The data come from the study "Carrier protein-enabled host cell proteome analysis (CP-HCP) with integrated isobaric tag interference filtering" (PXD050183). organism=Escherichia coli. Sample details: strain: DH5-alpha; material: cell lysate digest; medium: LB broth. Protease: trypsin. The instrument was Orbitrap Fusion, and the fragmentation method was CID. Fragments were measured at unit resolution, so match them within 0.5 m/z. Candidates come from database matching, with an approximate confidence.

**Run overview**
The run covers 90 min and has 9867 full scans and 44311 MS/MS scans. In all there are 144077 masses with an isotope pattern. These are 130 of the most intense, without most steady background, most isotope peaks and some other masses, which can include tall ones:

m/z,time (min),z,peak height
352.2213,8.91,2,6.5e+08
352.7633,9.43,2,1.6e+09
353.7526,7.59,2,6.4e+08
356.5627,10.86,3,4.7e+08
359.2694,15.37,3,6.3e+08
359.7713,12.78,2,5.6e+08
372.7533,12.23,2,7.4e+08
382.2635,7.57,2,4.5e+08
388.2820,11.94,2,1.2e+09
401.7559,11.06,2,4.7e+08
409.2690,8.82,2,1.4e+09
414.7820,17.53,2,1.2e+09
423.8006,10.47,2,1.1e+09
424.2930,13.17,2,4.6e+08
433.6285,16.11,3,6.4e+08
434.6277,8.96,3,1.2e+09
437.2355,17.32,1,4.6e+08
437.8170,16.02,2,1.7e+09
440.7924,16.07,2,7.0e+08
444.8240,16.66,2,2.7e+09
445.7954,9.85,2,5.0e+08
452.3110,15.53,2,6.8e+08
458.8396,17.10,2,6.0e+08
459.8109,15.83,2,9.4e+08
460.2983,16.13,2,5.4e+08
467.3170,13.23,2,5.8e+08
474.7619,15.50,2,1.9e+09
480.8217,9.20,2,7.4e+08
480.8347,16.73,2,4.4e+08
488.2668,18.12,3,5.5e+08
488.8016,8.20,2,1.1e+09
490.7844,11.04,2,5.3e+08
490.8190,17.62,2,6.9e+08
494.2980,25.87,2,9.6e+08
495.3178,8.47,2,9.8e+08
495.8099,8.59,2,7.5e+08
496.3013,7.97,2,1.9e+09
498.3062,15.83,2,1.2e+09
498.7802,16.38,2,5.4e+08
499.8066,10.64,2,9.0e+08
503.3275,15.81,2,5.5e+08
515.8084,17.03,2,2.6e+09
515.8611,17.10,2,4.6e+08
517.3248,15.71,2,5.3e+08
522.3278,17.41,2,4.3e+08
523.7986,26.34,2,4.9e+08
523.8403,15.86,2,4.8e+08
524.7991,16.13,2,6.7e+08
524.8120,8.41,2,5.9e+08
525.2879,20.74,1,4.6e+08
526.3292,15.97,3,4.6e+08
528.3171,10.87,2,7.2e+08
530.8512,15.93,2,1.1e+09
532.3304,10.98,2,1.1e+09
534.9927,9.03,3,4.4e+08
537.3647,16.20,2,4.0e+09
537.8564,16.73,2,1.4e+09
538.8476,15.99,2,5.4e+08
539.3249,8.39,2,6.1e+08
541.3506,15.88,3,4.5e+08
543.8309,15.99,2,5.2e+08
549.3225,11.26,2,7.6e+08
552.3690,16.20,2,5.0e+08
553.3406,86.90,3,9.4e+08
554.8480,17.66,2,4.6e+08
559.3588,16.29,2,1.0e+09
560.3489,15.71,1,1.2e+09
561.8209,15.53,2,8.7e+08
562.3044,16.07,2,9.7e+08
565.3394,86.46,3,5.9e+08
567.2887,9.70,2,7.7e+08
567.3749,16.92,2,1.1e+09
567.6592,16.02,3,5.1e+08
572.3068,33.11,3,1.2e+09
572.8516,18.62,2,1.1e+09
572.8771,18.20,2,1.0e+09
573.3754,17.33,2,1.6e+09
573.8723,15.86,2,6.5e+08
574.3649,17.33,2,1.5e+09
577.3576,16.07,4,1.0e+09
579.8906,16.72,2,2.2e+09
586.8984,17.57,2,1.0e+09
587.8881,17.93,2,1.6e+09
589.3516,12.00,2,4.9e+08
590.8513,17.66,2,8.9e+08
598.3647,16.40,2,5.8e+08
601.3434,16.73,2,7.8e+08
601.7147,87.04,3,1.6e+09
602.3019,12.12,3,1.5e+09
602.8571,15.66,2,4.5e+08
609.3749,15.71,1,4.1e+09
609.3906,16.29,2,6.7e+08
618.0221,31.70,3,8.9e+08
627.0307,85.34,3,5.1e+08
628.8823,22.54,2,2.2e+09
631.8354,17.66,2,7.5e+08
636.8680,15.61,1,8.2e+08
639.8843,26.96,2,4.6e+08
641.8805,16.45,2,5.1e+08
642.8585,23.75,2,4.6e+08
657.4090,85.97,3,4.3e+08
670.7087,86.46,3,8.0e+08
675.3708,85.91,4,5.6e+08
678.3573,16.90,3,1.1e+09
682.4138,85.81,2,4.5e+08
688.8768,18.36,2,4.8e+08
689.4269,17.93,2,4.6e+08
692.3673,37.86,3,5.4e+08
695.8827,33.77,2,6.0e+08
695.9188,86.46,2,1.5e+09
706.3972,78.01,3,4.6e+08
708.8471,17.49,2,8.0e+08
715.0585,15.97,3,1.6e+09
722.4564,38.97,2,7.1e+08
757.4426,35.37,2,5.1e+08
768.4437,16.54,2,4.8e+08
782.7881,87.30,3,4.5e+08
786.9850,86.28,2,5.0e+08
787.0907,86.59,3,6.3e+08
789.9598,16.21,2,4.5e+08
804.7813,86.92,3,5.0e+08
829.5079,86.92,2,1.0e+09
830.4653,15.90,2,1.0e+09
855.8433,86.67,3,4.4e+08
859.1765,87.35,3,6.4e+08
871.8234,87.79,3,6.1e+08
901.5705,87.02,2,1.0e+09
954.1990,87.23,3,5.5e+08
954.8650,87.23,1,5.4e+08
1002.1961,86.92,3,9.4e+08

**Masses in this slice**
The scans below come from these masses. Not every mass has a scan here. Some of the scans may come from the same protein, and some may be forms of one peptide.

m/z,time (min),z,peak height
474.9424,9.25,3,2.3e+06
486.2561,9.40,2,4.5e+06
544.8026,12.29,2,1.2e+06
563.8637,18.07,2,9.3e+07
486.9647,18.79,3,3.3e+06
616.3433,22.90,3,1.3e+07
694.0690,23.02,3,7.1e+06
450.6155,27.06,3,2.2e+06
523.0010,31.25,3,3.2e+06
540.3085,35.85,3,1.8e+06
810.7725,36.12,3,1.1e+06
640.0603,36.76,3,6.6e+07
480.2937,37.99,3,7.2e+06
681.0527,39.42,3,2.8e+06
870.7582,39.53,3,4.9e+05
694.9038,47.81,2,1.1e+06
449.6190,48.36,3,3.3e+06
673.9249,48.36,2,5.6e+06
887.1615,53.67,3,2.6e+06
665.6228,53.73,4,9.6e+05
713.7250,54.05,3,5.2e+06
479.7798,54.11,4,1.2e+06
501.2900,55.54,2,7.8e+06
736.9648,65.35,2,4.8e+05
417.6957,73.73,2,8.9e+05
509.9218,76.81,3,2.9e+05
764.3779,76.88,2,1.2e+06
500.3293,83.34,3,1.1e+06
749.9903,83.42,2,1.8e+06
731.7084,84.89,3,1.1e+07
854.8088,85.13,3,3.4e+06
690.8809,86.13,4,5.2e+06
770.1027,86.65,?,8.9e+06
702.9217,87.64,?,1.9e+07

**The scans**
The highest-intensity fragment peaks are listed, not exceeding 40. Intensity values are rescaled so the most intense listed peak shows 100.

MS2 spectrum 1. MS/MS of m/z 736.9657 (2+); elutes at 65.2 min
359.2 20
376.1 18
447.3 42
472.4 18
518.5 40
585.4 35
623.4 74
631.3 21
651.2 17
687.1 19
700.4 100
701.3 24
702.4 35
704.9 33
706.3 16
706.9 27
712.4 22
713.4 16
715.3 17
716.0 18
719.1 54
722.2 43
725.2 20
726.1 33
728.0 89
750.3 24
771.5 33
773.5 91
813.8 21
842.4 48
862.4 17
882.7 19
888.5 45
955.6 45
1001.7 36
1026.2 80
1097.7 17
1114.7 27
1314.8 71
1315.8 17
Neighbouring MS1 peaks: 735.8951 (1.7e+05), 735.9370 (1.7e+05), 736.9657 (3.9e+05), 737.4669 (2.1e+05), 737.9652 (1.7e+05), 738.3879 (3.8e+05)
Candidate sequences:
#1 [+229.1629]-ELLDAAIAAK[+229.1629] - 99%
Source protein: Chaperone protein HscA (hscA, P0A6Z2)
Ion assignments:
mz,ion
359.2,b1
447.3,y2
472.4,b2
518.5,y3
585.4,b3
631.3,y4
700.4,b4
701.3,b4 M+1
702.4,y5
728.0,p-H2O++
771.5,b5
773.5,y6
842.4,b6
888.5,y7
955.6,b7
1001.7,y8
1097.7,b9
1114.7,y9

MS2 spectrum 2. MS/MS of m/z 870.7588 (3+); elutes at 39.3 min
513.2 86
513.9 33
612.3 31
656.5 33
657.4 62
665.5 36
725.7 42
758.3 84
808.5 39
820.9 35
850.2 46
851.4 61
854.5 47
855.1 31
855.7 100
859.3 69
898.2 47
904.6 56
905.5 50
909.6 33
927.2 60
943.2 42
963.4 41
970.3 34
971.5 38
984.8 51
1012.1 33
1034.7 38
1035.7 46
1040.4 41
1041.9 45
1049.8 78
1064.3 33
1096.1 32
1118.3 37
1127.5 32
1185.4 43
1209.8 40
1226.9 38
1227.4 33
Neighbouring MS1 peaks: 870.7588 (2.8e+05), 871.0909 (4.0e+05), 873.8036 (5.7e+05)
Candidate sequences: unknown

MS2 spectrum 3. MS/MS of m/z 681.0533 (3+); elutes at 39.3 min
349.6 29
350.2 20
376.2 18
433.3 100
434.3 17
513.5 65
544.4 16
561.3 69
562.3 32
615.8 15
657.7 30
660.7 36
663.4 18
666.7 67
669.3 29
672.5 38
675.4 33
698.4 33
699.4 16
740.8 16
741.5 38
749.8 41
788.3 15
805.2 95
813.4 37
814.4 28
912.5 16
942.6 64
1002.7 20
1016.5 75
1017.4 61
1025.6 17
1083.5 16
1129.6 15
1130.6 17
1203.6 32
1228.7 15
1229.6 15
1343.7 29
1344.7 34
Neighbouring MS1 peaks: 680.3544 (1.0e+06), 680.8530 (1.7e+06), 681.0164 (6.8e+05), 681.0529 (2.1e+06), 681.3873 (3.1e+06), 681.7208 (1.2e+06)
Candidate sequences:
#1 [+229.1629]-ASLGETIDIVDHQGK[+229.1629] - 99%
Source protein: Ribosomal RNA large subunit methyltransferase I (rlmI, Q8XD85)
Ion assignments:
mz,ion
349.6,y4++
376.2,y1
433.3,y2
434.3,y2 M+1
513.5,y7++
561.3,y3
562.3,y3 M+1
663.4,b11-H2O++
672.5,b11++
675.4,p-H2O+++
698.4,y4
699.4,y4 M+1
740.8,b12++
788.3,b6
805.2,b13++
813.4,y5
912.5,y6
1016.5,b8
1017.4,b8 M+1
1025.6,y7
1129.6,b9
1228.7,b10
1343.7,b11

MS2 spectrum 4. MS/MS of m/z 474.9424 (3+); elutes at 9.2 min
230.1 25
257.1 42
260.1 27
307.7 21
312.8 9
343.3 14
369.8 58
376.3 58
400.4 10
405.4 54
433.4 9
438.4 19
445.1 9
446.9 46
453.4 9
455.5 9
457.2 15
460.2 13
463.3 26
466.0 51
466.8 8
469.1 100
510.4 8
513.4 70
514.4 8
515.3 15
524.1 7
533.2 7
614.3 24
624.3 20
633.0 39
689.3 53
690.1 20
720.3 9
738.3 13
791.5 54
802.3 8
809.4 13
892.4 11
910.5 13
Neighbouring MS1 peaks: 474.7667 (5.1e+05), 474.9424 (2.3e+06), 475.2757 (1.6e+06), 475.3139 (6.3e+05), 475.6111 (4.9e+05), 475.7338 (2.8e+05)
Candidate sequences:
#1 [+229.1629]-HAWNATHK[+229.1629] - 99%
Source protein: Methylglyoxal reductase DkgA (dkgA, Q46857)
Ion assignments:
mz,ion
257.1,y2++
307.7,y3++
312.8,b3++
343.3,y4++
369.8,b4++
376.3,y1
400.4,y5++
405.4,b5++
446.9,b6-H2O++
469.1,p-H2O+++
513.4,y2
514.4,y2 M+1
515.3,b7-H2O++
524.1,b7++
614.3,y3
624.3,b3
738.3,b4
809.4,b5
892.4,b6-H2O
910.5,b6

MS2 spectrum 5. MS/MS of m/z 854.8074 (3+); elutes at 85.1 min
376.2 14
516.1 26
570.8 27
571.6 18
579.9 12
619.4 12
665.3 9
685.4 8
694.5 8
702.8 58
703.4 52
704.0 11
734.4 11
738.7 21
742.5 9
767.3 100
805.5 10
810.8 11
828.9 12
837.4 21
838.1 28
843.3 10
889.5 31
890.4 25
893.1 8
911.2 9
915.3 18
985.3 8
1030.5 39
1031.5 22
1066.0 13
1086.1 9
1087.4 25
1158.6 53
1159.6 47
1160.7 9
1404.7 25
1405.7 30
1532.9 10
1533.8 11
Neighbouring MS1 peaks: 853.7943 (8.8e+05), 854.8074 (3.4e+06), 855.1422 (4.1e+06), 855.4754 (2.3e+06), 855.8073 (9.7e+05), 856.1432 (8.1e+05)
Candidate sequences:
#1 [+229.1629]-ALLSQFPTAPNYPQADGSVK[+229.1629] - 90%
Source protein: UDP-N-acetylenolpyruvoylglucosamine reductase (murB, Q8X711)
Ion assignments:
mz,ion
376.2,y1
579.9,b9++
619.4,y4
685.4,b11++
702.8,y11++
734.4,y5
738.7,y12++
742.5,b5
767.3,b12++
805.5,y6
828.9,y14-NH3++ or y14-H2O++
837.4,y14++
889.5,b6
911.2,y15++
915.3,b15++
1030.5,y8
1031.5,y8 M+1
1066.0,y18-H2O++
1158.6,b9
1159.6,b9 M+1
1404.7,y11
1532.9,b12
1533.8,b12 M+1

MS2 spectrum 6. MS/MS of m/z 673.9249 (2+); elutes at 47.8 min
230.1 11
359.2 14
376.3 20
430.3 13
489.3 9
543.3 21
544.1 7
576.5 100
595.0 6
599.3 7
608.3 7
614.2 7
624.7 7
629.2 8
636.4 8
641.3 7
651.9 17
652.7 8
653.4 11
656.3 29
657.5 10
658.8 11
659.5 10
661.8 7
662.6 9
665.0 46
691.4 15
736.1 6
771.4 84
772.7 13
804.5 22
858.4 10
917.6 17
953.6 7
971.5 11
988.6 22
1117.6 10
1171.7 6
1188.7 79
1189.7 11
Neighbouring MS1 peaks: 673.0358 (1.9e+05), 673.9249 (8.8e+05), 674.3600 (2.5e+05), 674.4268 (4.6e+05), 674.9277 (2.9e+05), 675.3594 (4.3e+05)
Candidate sequences:
#1 [+229.1629]-EALLDSLK[+229.1629] - 99%
Source protein: Methylglyoxal reductase DkgA (dkgA, Q46857)
Ion assignments:
mz,ion
359.2,b1
376.3,y1
430.3,b2
489.3,y2
543.3,b3
576.5,y3
656.3,b4
657.5,b4 M+1
665.0,p-H2O++
691.4,y4
771.4,b5
804.5,y5
858.4,b6
917.6,y6
953.6,b7-H2O
971.5,b7
988.6,y7

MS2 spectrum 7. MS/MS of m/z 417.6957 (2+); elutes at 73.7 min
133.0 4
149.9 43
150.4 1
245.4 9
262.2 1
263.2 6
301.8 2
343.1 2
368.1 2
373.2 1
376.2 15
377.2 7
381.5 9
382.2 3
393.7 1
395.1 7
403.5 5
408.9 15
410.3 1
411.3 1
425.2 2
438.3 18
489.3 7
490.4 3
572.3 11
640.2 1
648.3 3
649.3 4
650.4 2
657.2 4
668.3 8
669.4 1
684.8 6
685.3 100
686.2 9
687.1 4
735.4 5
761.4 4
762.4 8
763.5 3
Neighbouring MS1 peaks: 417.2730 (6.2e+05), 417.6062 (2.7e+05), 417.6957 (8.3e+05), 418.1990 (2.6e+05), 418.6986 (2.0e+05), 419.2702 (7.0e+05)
Candidate sequences: unknown

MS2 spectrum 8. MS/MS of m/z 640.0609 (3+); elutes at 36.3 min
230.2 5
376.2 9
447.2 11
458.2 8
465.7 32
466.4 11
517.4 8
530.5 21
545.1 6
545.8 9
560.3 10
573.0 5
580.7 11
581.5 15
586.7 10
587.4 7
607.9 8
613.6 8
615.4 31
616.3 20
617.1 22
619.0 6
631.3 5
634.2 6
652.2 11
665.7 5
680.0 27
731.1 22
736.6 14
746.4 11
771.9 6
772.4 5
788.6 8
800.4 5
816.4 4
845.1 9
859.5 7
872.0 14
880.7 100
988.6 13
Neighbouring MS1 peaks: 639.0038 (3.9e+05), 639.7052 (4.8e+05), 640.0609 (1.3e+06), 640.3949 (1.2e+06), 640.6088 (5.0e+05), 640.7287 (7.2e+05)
Candidate sequences:
#1 [+229.1629]-LDK[+229.1629]DELGEIAK[+229.1629] - 99%
Source protein: Methylglyoxal reductase DkgA (dkgA, Q46857)
Ion assignments:
mz,ion
376.2,y1
447.2,y2
458.2,b2
465.7,b4++
530.5,b5++
560.3,y3
586.7,b6++
615.4,b7++
634.2,p-H2O+++
680.0,b8++
731.1,y9++
736.6,b9++
746.4,y5
771.9,b10++
788.6,y10++
859.5,y6
988.6,y7

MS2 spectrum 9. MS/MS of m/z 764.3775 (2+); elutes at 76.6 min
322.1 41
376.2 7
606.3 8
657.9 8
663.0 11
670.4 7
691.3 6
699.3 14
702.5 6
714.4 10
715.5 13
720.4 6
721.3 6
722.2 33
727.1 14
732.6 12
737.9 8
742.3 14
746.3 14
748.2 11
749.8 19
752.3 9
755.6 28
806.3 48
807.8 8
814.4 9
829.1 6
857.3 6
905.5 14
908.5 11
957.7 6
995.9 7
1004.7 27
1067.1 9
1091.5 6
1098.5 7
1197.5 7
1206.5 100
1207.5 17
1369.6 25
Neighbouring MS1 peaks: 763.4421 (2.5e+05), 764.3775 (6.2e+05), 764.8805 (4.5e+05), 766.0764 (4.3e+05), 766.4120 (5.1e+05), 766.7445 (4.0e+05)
Candidate sequences:
#1 [+229.1629]-AENFDVWDFR - 99%
Source protein: Methylglyoxal reductase DkgA (dkgA, Q46857)
Ion assignments:
mz,ion
322.1,y2
606.3,y4-NH3
691.3,b4
722.2,y5
755.6,p-H2O++
806.3,b5
905.5,b6
1091.5,b7
1098.5,y8
1206.5,b8
1207.5,b8 M+1

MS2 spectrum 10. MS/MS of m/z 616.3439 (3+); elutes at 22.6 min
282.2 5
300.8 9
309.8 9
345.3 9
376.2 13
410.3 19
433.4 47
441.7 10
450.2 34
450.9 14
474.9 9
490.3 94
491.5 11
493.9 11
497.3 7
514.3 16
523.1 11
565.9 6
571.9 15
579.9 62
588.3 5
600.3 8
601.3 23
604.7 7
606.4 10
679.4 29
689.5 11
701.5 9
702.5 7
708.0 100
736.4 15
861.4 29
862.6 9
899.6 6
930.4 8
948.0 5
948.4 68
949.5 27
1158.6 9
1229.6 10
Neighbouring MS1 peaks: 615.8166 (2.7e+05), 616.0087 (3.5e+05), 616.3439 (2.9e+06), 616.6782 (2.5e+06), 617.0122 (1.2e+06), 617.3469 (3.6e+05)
Candidate sequences:
#1 [+229.1629]-QTESWSPLAQGGK[+229.1629] - 99%
Source protein: Methylglyoxal reductase DkgA (dkgA, Q46857)
Ion assignments:
mz,ion
309.8,y4++
345.3,y5++
376.2,y1
433.4,y2
450.2,y7++
474.9,b6++
490.3,y3
491.5,y3 M+1
493.9,y8++
514.3,b7-H2O++
523.1,b7++
579.9,b8++
588.3,b3
600.3,y4-H2O
601.3,y4-NH3
606.4,b9-H2O++
679.4,b10++
689.5,y5
708.0,b11++
736.4,b12++ or y12-H2O++
861.4,b5
899.6,y7
930.4,b6-H2O
948.4,b6
949.5,b6 M+1
1158.6,b8
1229.6,b9

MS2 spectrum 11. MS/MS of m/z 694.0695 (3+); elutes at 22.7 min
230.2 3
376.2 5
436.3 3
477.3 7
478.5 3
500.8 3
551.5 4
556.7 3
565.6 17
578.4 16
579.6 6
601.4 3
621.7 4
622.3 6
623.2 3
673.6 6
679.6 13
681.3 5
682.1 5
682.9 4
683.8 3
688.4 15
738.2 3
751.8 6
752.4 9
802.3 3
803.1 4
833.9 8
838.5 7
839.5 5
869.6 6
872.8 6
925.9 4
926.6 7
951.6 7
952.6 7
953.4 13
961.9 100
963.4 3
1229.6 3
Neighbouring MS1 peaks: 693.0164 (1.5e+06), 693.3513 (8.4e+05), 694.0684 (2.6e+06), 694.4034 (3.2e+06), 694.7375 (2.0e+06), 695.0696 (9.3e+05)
Candidate sequences:
#1 [+229.1629]-NASVNREELFITTK[+229.1629] - 99%
Source protein: Methylglyoxal reductase DkgA (dkgA, Q46857)
Ion assignments:
mz,ion
376.2,y1
436.3,b6++
477.3,y2
500.8,b7++
565.6,b8++
578.4,y3
601.4,b4
688.4,p-H2O+++
751.8,b11++
802.3,b12++
833.9,y12++
838.5,y5
951.6,y6

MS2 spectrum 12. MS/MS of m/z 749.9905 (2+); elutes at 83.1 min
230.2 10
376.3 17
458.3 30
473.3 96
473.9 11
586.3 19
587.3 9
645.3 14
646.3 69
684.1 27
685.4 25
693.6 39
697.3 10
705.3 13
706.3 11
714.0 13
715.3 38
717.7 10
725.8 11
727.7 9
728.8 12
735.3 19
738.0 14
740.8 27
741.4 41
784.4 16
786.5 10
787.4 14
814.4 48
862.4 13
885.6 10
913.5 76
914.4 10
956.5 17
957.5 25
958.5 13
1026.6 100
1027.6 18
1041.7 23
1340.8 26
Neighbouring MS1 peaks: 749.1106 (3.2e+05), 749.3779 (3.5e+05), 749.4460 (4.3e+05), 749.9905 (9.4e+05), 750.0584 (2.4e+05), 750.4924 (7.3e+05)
Candidate sequences:
#1 [+229.1629]-LDSGLVVIPK[+229.1629] - 99%
Source protein: Methylglyoxal reductase DkgA (dkgA, Q46857)
Ion assignments:
mz,ion
376.3,y1
458.3,b2
473.3,y2
586.3,y3
587.3,y3 M+1
685.4,y4
697.3,b5-H2O
715.3,b5
741.4,p-H2O++
784.4,y5
786.5,a6
814.4,b6
913.5,b7
914.4,b7 M+1
1026.6,b8
1027.6,b8 M+1
1041.7,y8

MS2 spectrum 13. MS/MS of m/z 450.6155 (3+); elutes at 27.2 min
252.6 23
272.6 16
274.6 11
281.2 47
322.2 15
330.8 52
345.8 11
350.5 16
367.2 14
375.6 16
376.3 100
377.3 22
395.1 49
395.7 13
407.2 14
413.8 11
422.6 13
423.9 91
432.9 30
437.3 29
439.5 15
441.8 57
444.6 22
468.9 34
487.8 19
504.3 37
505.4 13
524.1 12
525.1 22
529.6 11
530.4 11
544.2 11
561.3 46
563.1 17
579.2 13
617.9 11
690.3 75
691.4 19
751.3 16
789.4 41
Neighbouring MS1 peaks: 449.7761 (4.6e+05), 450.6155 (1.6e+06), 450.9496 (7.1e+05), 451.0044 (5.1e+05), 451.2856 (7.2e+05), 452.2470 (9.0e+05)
Candidate sequences:
#1 [+229.1629]-AFIEVGQK[+229.1629] - 99%
Source protein: Biotin carboxyl carrier protein of acetyl-CoA carboxylase (accB, P0ABE0)
Ion assignments:
mz,ion
252.6,y2++
281.2,y3++ or b3++
330.8,y4++
345.8,b4++
376.3,y1
377.3,y1 M+1
395.1,y5++ or b5++
423.9,b6++
444.6,p-H2O+++
487.8,b7++
504.3,y2
505.4,y2 M+1
561.3,y3 or b3
690.3,b4
691.4,b4 M+1
789.4,y5 or b5

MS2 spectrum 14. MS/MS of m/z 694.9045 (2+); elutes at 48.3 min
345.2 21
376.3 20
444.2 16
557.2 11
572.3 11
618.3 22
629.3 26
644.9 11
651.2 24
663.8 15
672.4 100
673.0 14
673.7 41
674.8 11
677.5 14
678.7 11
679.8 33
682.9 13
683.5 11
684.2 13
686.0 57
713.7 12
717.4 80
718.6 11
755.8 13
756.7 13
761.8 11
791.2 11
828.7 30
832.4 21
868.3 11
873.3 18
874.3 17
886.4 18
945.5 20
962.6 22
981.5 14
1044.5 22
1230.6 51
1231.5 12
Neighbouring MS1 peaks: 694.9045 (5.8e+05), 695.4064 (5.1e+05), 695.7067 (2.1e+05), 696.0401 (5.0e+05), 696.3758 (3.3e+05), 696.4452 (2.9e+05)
Candidate sequences:
#1 [+229.1629]-DVLDLTINTR - 99%
Source protein: Membrane protein insertase YidC (yidC, P65625)
Ion assignments:
mz,ion
345.2,b1
444.2,b2
557.2,b3
672.4,b4
686.0,p-H2O++
717.4,y6
718.6,y6 M+1
832.4,y7
886.4,b6
945.5,y8
981.5,b7-H2O
1044.5,y9

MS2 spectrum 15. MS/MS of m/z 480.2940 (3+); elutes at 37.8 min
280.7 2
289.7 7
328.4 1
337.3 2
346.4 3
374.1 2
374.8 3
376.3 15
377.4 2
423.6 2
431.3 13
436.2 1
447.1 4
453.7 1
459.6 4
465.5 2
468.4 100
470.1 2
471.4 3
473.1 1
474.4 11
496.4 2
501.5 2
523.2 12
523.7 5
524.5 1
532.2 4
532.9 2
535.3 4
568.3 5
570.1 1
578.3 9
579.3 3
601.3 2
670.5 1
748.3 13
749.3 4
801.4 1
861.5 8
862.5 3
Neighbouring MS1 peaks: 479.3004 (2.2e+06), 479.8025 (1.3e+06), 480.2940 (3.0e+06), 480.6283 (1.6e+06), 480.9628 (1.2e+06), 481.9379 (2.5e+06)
Compared with scan 11, the neutral mass is about 641.33 Da lighter. Recurring here: scan 11's y1 and y3. Moved by the same mass, divided by the ion's charge: that scan's b11++ to 431.3 (b5++ here).
Candidate sequences:
#1 [+229.1629]-EELFITTK[+229.1629] - 95%
Source protein: Methylglyoxal reductase DkgA (dkgA, Q46857)
Ion assignments:
mz,ion
289.7,y3++
346.4,y4++
374.8,b4++
376.3,y1
377.4,y1 M+1
431.3,b5++
474.4,p-H2O+++
523.2,b7-H2O++
578.3,y3
579.3,y3 M+1
601.3,b3
748.3,b4
749.3,b4 M+1
861.5,b5
862.5,b5 M+1

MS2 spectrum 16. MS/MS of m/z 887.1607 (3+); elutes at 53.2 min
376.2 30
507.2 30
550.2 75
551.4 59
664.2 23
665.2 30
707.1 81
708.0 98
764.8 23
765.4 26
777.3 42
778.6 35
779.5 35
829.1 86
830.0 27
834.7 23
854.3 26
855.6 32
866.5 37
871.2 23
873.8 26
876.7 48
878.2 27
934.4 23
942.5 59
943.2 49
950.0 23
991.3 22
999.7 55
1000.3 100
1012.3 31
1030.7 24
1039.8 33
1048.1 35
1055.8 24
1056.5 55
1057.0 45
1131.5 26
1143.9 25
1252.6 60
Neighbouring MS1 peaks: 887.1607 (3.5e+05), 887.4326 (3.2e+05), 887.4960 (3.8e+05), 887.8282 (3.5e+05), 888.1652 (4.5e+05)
Candidate sequences:
#1 [+229.1629]-YK[+229.1629]FDTIADNENLNISSK[+229.1629] - 90%
Source protein: Membrane protein insertase YidC (yidC, P65625)
Ion assignments:
mz,ion
376.2,y1
507.2,b4++
550.2,y3
707.1,b8++
764.8,y12-H2O++
777.3,y5
942.5,b12++
1012.3,b4
1055.8,b14++

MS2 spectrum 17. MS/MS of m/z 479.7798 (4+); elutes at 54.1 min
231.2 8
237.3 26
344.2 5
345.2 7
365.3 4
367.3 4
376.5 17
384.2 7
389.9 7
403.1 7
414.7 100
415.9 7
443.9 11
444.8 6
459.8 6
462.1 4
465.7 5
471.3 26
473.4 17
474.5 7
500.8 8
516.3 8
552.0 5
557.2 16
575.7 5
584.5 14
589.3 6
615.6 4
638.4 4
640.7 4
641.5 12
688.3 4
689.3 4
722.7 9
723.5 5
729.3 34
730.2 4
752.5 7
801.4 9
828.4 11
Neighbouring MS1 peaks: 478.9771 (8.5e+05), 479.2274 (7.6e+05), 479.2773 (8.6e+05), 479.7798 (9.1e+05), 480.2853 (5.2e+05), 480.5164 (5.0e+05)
Candidate sequences:
#1 [+229.1629]-GGDVEQALLPAYPK[+229.1629] - 99%
Source protein: Membrane protein insertase YidC (yidC, P65625)
Ion assignments:
mz,ion
237.3,y2++
344.2,b2
443.9,b7++
473.4,y2
474.5,y2 M+1
557.2,b9++
615.6,y9++
722.7,b12++
729.3,y11++

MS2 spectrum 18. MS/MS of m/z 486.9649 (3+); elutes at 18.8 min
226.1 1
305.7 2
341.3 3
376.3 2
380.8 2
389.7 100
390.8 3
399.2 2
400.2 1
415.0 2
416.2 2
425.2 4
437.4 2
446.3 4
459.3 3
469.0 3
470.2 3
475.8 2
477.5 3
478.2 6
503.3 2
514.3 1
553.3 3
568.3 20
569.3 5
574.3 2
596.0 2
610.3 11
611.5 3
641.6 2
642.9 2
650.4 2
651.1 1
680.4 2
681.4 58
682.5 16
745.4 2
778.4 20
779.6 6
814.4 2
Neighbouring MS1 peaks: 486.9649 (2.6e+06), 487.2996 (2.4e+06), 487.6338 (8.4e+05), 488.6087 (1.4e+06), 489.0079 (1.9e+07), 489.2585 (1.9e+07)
Candidate sequences:
#1 [+229.1629]-GIPALPAGGAHIR - 99%
Source protein: Chaperone protein HscA (hscA, P0A6Z2)
Ion assignments:
mz,ion
305.7,y6++
389.7,y8++ or b6++
446.3,y9++
478.2,y4-H2O
553.3,y5
568.3,b4
569.3,b4 M+1
610.3,y6
681.4,y7 or b5
778.4,y8
779.6,y8 M+1

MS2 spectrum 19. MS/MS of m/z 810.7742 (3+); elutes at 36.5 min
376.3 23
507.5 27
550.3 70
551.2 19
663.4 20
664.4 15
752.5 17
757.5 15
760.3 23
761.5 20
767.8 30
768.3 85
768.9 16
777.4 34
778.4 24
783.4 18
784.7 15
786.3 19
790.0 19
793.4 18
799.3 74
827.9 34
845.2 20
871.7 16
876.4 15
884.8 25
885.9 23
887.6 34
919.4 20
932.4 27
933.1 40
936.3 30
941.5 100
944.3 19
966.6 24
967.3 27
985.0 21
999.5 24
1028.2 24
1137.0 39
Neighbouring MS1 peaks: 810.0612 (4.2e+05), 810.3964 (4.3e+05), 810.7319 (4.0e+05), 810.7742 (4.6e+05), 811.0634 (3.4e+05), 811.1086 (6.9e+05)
Against scan 16, this peptide measures about 229.16 Da lighter. The peaks in common include that scan's y1, y3 and y5. Shifted by that mass, divided by the ion's charge: scan 16's b4 to 783.4, b12++ to 827.9.
Candidate sequences:
#1 YK[+229.1629]FDTIADNENLNISSK[+229.1629] - 75%
#2 anything else - 25%
Source protein: Membrane protein insertase YidC (yidC, P65625), if the peptide is right
Ion assignments:
mz,ion
376.3,y1
550.3,y3
551.2,y3 M+1
663.4,y4
777.4,y5
783.4,b4
827.9,b12++
884.8,b13++
985.0,b15++
1028.2,b16++

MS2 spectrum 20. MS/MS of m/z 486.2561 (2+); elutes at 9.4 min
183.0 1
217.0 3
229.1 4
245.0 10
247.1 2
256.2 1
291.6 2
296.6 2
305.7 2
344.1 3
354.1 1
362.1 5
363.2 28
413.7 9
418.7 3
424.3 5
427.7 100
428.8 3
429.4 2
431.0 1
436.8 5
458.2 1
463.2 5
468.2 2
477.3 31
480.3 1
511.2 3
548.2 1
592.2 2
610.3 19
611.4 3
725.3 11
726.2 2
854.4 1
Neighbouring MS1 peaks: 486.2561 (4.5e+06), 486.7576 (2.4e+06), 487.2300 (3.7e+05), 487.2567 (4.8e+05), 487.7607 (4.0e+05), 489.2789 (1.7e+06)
Candidate sequences:
#1 [+229.1629]-GHSVDEV - 95%
Source protein: Chaperone protein HscA (hscA, P0A6Z2)
Ion assignments:
mz,ion
229.1,y2-H2O
247.1,y2
344.1,y3-H2O
362.1,y3
363.2,b5++
418.7,b6-H2O++
424.3,b2
427.7,b6++
477.3,p-H2O++
511.2,b3
610.3,b4
611.4,b4 M+1
725.3,b5
726.2,b5 M+1
854.4,b6

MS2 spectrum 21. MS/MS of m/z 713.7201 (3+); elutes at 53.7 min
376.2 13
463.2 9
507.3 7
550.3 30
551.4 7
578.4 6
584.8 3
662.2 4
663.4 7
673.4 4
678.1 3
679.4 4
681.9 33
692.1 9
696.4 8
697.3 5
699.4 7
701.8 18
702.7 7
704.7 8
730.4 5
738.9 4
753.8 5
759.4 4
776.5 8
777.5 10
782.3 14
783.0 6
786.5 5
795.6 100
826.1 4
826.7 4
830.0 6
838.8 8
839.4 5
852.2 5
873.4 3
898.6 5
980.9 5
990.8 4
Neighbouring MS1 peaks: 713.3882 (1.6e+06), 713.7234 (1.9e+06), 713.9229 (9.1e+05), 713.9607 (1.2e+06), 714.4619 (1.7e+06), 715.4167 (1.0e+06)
Relative to scan 16, this peptide measures about 520.32 Da lighter. Shared peaks include scan 16's y1, y3 and y5. Shifted by that mass, divided by the ion's charge: that scan's b14++ to 795.6 (b12++ here).
Candidate sequences:
#1 [+229.1629]-FDTIADNENLNISSK[+229.1629] - 90%
Source protein: Membrane protein insertase YidC (yidC, P65625)
Ion assignments:
mz,ion
376.2,y1
463.2,y2
550.3,y3
551.4,y3 M+1
663.4,y4
681.9,y10++ or b10++
738.9,b11++
777.5,y5
795.6,b12++
838.8,b13++

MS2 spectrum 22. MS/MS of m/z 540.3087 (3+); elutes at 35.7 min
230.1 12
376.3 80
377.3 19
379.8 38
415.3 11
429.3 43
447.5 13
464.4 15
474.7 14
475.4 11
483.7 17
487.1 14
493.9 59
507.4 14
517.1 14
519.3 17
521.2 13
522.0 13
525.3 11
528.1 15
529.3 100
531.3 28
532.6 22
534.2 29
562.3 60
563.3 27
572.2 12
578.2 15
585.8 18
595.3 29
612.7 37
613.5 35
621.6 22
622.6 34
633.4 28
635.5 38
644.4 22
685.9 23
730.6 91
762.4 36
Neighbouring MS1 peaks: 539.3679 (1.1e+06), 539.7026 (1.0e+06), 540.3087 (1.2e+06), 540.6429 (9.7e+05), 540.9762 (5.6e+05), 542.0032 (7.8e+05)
Candidate sequences:
#1 [+229.1629]-IDHYVEAWK[+229.1629] - 99%
Source protein: Methylglyoxal reductase DkgA (dkgA, Q46857)
Ion assignments:
mz,ion
376.3,y1
377.3,y1 M+1
379.8,b4++
429.3,b5++
493.9,b6++
529.3,b7++
562.3,y2
563.3,y2 M+1
595.3,b3
622.6,b8++
633.4,y3
762.4,y4

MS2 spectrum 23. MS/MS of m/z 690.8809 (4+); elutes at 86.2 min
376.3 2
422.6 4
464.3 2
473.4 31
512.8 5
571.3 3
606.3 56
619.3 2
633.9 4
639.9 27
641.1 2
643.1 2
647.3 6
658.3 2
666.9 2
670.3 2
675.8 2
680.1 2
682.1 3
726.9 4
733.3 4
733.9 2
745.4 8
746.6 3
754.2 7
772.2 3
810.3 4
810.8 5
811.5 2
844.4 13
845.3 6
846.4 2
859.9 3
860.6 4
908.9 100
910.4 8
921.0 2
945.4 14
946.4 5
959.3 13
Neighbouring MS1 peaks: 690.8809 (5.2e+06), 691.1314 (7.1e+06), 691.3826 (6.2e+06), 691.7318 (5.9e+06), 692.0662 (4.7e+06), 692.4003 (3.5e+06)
Candidate sequences:
#1 [+229.1629]-IDETGVTPVINQIELHPLMQQR - 90%
Source protein: Methylglyoxal reductase DkgA (dkgA, Q46857)
Ion assignments:
mz,ion
473.4,b7++
606.3,y15+++
639.9,y16+++
745.4,b5
746.6,b5 M+1
810.3,y13++
844.4,b6
845.3,b6 M+1
859.9,y14++
908.9,y15++
945.4,b7
946.4,b7 M+1
959.3,y16++

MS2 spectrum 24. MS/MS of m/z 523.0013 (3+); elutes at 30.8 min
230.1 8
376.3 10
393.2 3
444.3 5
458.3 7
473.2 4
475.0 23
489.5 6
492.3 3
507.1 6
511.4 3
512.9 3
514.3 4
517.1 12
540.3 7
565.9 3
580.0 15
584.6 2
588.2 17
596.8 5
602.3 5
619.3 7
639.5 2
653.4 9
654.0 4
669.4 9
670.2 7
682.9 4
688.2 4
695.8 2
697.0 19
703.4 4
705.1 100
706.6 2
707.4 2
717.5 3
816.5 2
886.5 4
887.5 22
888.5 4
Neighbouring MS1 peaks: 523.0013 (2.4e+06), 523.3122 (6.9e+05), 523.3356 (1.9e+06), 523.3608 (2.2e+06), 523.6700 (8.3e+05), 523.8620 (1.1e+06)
Candidate sequences:
#1 [+229.1629]-YVVK[+229.1629]PIFSR - 98%
Source protein: Putative acid--amine ligase YgiC (ygiC, P0ADT7)
Ion assignments:
mz,ion
393.2,b1
475.0,b4++
492.3,b2
517.1,p-H2O+++
580.0,b6++
588.2,y8++
619.3,y5
653.4,b7++
697.0,b8++

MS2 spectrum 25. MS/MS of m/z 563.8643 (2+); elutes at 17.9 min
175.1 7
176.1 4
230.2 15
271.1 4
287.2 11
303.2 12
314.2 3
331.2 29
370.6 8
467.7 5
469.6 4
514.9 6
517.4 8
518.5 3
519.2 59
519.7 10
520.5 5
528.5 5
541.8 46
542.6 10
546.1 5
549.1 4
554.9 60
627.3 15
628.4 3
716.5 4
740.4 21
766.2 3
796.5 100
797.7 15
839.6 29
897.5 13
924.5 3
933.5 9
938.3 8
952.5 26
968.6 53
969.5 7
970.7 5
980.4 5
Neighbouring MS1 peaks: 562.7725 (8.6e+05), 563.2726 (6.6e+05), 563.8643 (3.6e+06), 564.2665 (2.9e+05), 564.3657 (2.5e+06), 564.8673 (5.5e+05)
Candidate sequences:
#1 [+229.1629]-TPAQIVIR - 99%
Source protein: Methylglyoxal reductase DkgA (dkgA, Q46857)
Ion assignments:
mz,ion
175.1,y1
271.1,y2-NH3
303.2,a1
331.2,b1
554.9,p-H2O++
627.3,b4
740.4,b5
796.5,y7
839.6,b6
924.5,a7
952.5,b7

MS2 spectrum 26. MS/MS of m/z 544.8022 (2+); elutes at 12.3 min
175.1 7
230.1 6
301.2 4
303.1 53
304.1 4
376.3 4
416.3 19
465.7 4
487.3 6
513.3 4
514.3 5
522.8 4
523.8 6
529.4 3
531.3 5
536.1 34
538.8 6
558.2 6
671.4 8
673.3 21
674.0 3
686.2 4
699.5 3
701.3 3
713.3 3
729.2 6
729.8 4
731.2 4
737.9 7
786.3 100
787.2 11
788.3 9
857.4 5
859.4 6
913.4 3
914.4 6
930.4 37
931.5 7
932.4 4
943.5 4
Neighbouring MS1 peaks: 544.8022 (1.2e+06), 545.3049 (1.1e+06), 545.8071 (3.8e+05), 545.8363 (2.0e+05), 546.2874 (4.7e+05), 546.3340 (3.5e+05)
Candidate sequences:
#1 [+229.1629]-ADAAIDAGR - 99%
Source protein: Ribosomal RNA large subunit methyltransferase I (rlmI, Q8XD85)
Ion assignments:
mz,ion
175.1,y1
301.2,b1
303.1,y3
416.3,b2
487.3,b3
513.3,y5-H2O
514.3,y5-NH3
531.3,y5
536.1,p-H2O++
558.2,b4
671.4,b5
673.3,y7
786.3,b6
787.2,b6 M+1
857.4,b7
914.4,b8

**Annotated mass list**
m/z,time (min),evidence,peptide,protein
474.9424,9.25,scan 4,[+229.1629]-HAWNATHK[+229.1629],dkgA
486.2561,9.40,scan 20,[+229.1629]-GHSVDEV,hscA
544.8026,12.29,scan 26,[+229.1629]-ADAAIDAGR,rlmI
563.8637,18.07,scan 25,[+229.1629]-TPAQIVIR,dkgA
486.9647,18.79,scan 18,[+229.1629]-GIPALPAGGAHIR,hscA
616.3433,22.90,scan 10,[+229.1629]-QTESWSPLAQGGK[+229.1629],dkgA
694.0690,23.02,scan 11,[+229.1629]-NASVNREELFITTK[+229.1629],dkgA
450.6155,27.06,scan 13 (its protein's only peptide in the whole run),[+229.1629]-AFIEVGQK[+229.1629],accB (rests on one peptide)
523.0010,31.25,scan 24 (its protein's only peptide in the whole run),[+229.1629]-YVVK[+229.1629]PIFSR,ygiC (rests on one peptide)
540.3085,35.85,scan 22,[+229.1629]-IDHYVEAWK[+229.1629],dkgA
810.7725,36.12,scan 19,YK[+229.1629]FDTIADNENLNISSK[+229.1629] (uncertain),"yidC, if the peptide is right"
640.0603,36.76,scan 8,[+229.1629]-LDK[+229.1629]DELGEIAK[+229.1629],dkgA
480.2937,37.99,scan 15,[+229.1629]-EELFITTK[+229.1629],dkgA
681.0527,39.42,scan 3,[+229.1629]-ASLGETIDIVDHQGK[+229.1629],rlmI
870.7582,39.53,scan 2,unknown,-
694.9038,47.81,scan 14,[+229.1629]-DVLDLTINTR,yidC
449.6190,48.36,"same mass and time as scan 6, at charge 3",[+229.1629]-EALLDSLK[+229.1629],dkgA
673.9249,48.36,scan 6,[+229.1629]-EALLDSLK[+229.1629],dkgA
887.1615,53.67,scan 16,[+229.1629]-YK[+229.1629]FDTIADNENLNISSK[+229.1629],yidC
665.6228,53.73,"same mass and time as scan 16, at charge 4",[+229.1629]-YK[+229.1629]FDTIADNENLNISSK[+229.1629],yidC
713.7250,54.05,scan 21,[+229.1629]-FDTIADNENLNISSK[+229.1629],yidC
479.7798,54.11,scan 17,[+229.1629]-GGDVEQALLPAYPK[+229.1629],yidC
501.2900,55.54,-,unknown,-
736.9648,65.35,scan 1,[+229.1629]-ELLDAAIAAK[+229.1629],hscA
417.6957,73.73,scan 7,unknown,-
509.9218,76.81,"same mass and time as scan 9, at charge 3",[+229.1629]-AENFDVWDFR,dkgA
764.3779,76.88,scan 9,[+229.1629]-AENFDVWDFR,dkgA
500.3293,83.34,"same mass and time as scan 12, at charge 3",[+229.1629]-LDSGLVVIPK[+229.1629],dkgA
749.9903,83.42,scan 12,[+229.1629]-LDSGLVVIPK[+229.1629],dkgA
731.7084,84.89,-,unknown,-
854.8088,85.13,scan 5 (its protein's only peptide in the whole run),[+229.1629]-ALLSQFPTAPNYPQADGSVK[+229.1629],murB (rests on one peptide)
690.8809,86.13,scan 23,[+229.1629]-IDETGVTPVINQIELHPLMQQR,dkgA
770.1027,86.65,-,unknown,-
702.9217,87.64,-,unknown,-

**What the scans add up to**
- Scans 1, 18 and 20: 3 peptides of Chaperone protein HscA (hscA, P0A6Z2). These scans cover residues 266-275, 458-470 and 610-616 of its 616 residues.
- Scans 3 and 26: 2 peptides of Ribosomal RNA large subunit methyltransferase I (rlmI, Q8XD85). These scans cover residues 34-48 and 354-362 of its 396 residues.
- Scans 4, 6, 8, 9, 10, 11, 12, 15, 22, 23 and 25: 11 peptides of Methylglyoxal reductase DkgA (dkgA, Q46857). These scans cover residues 63-76, 87-94, 113-121, 149-170, 173-180, 182-194, 212-219, 222-231 and 239-259 of its 275 residues.
- Scans 14, 16, 17 and 21: 4 peptides of Membrane protein insertase YidC (yidC, P65625). These scans cover residues 66-89 and 233-249 of its 548 residues. Scan 19 may belong here too.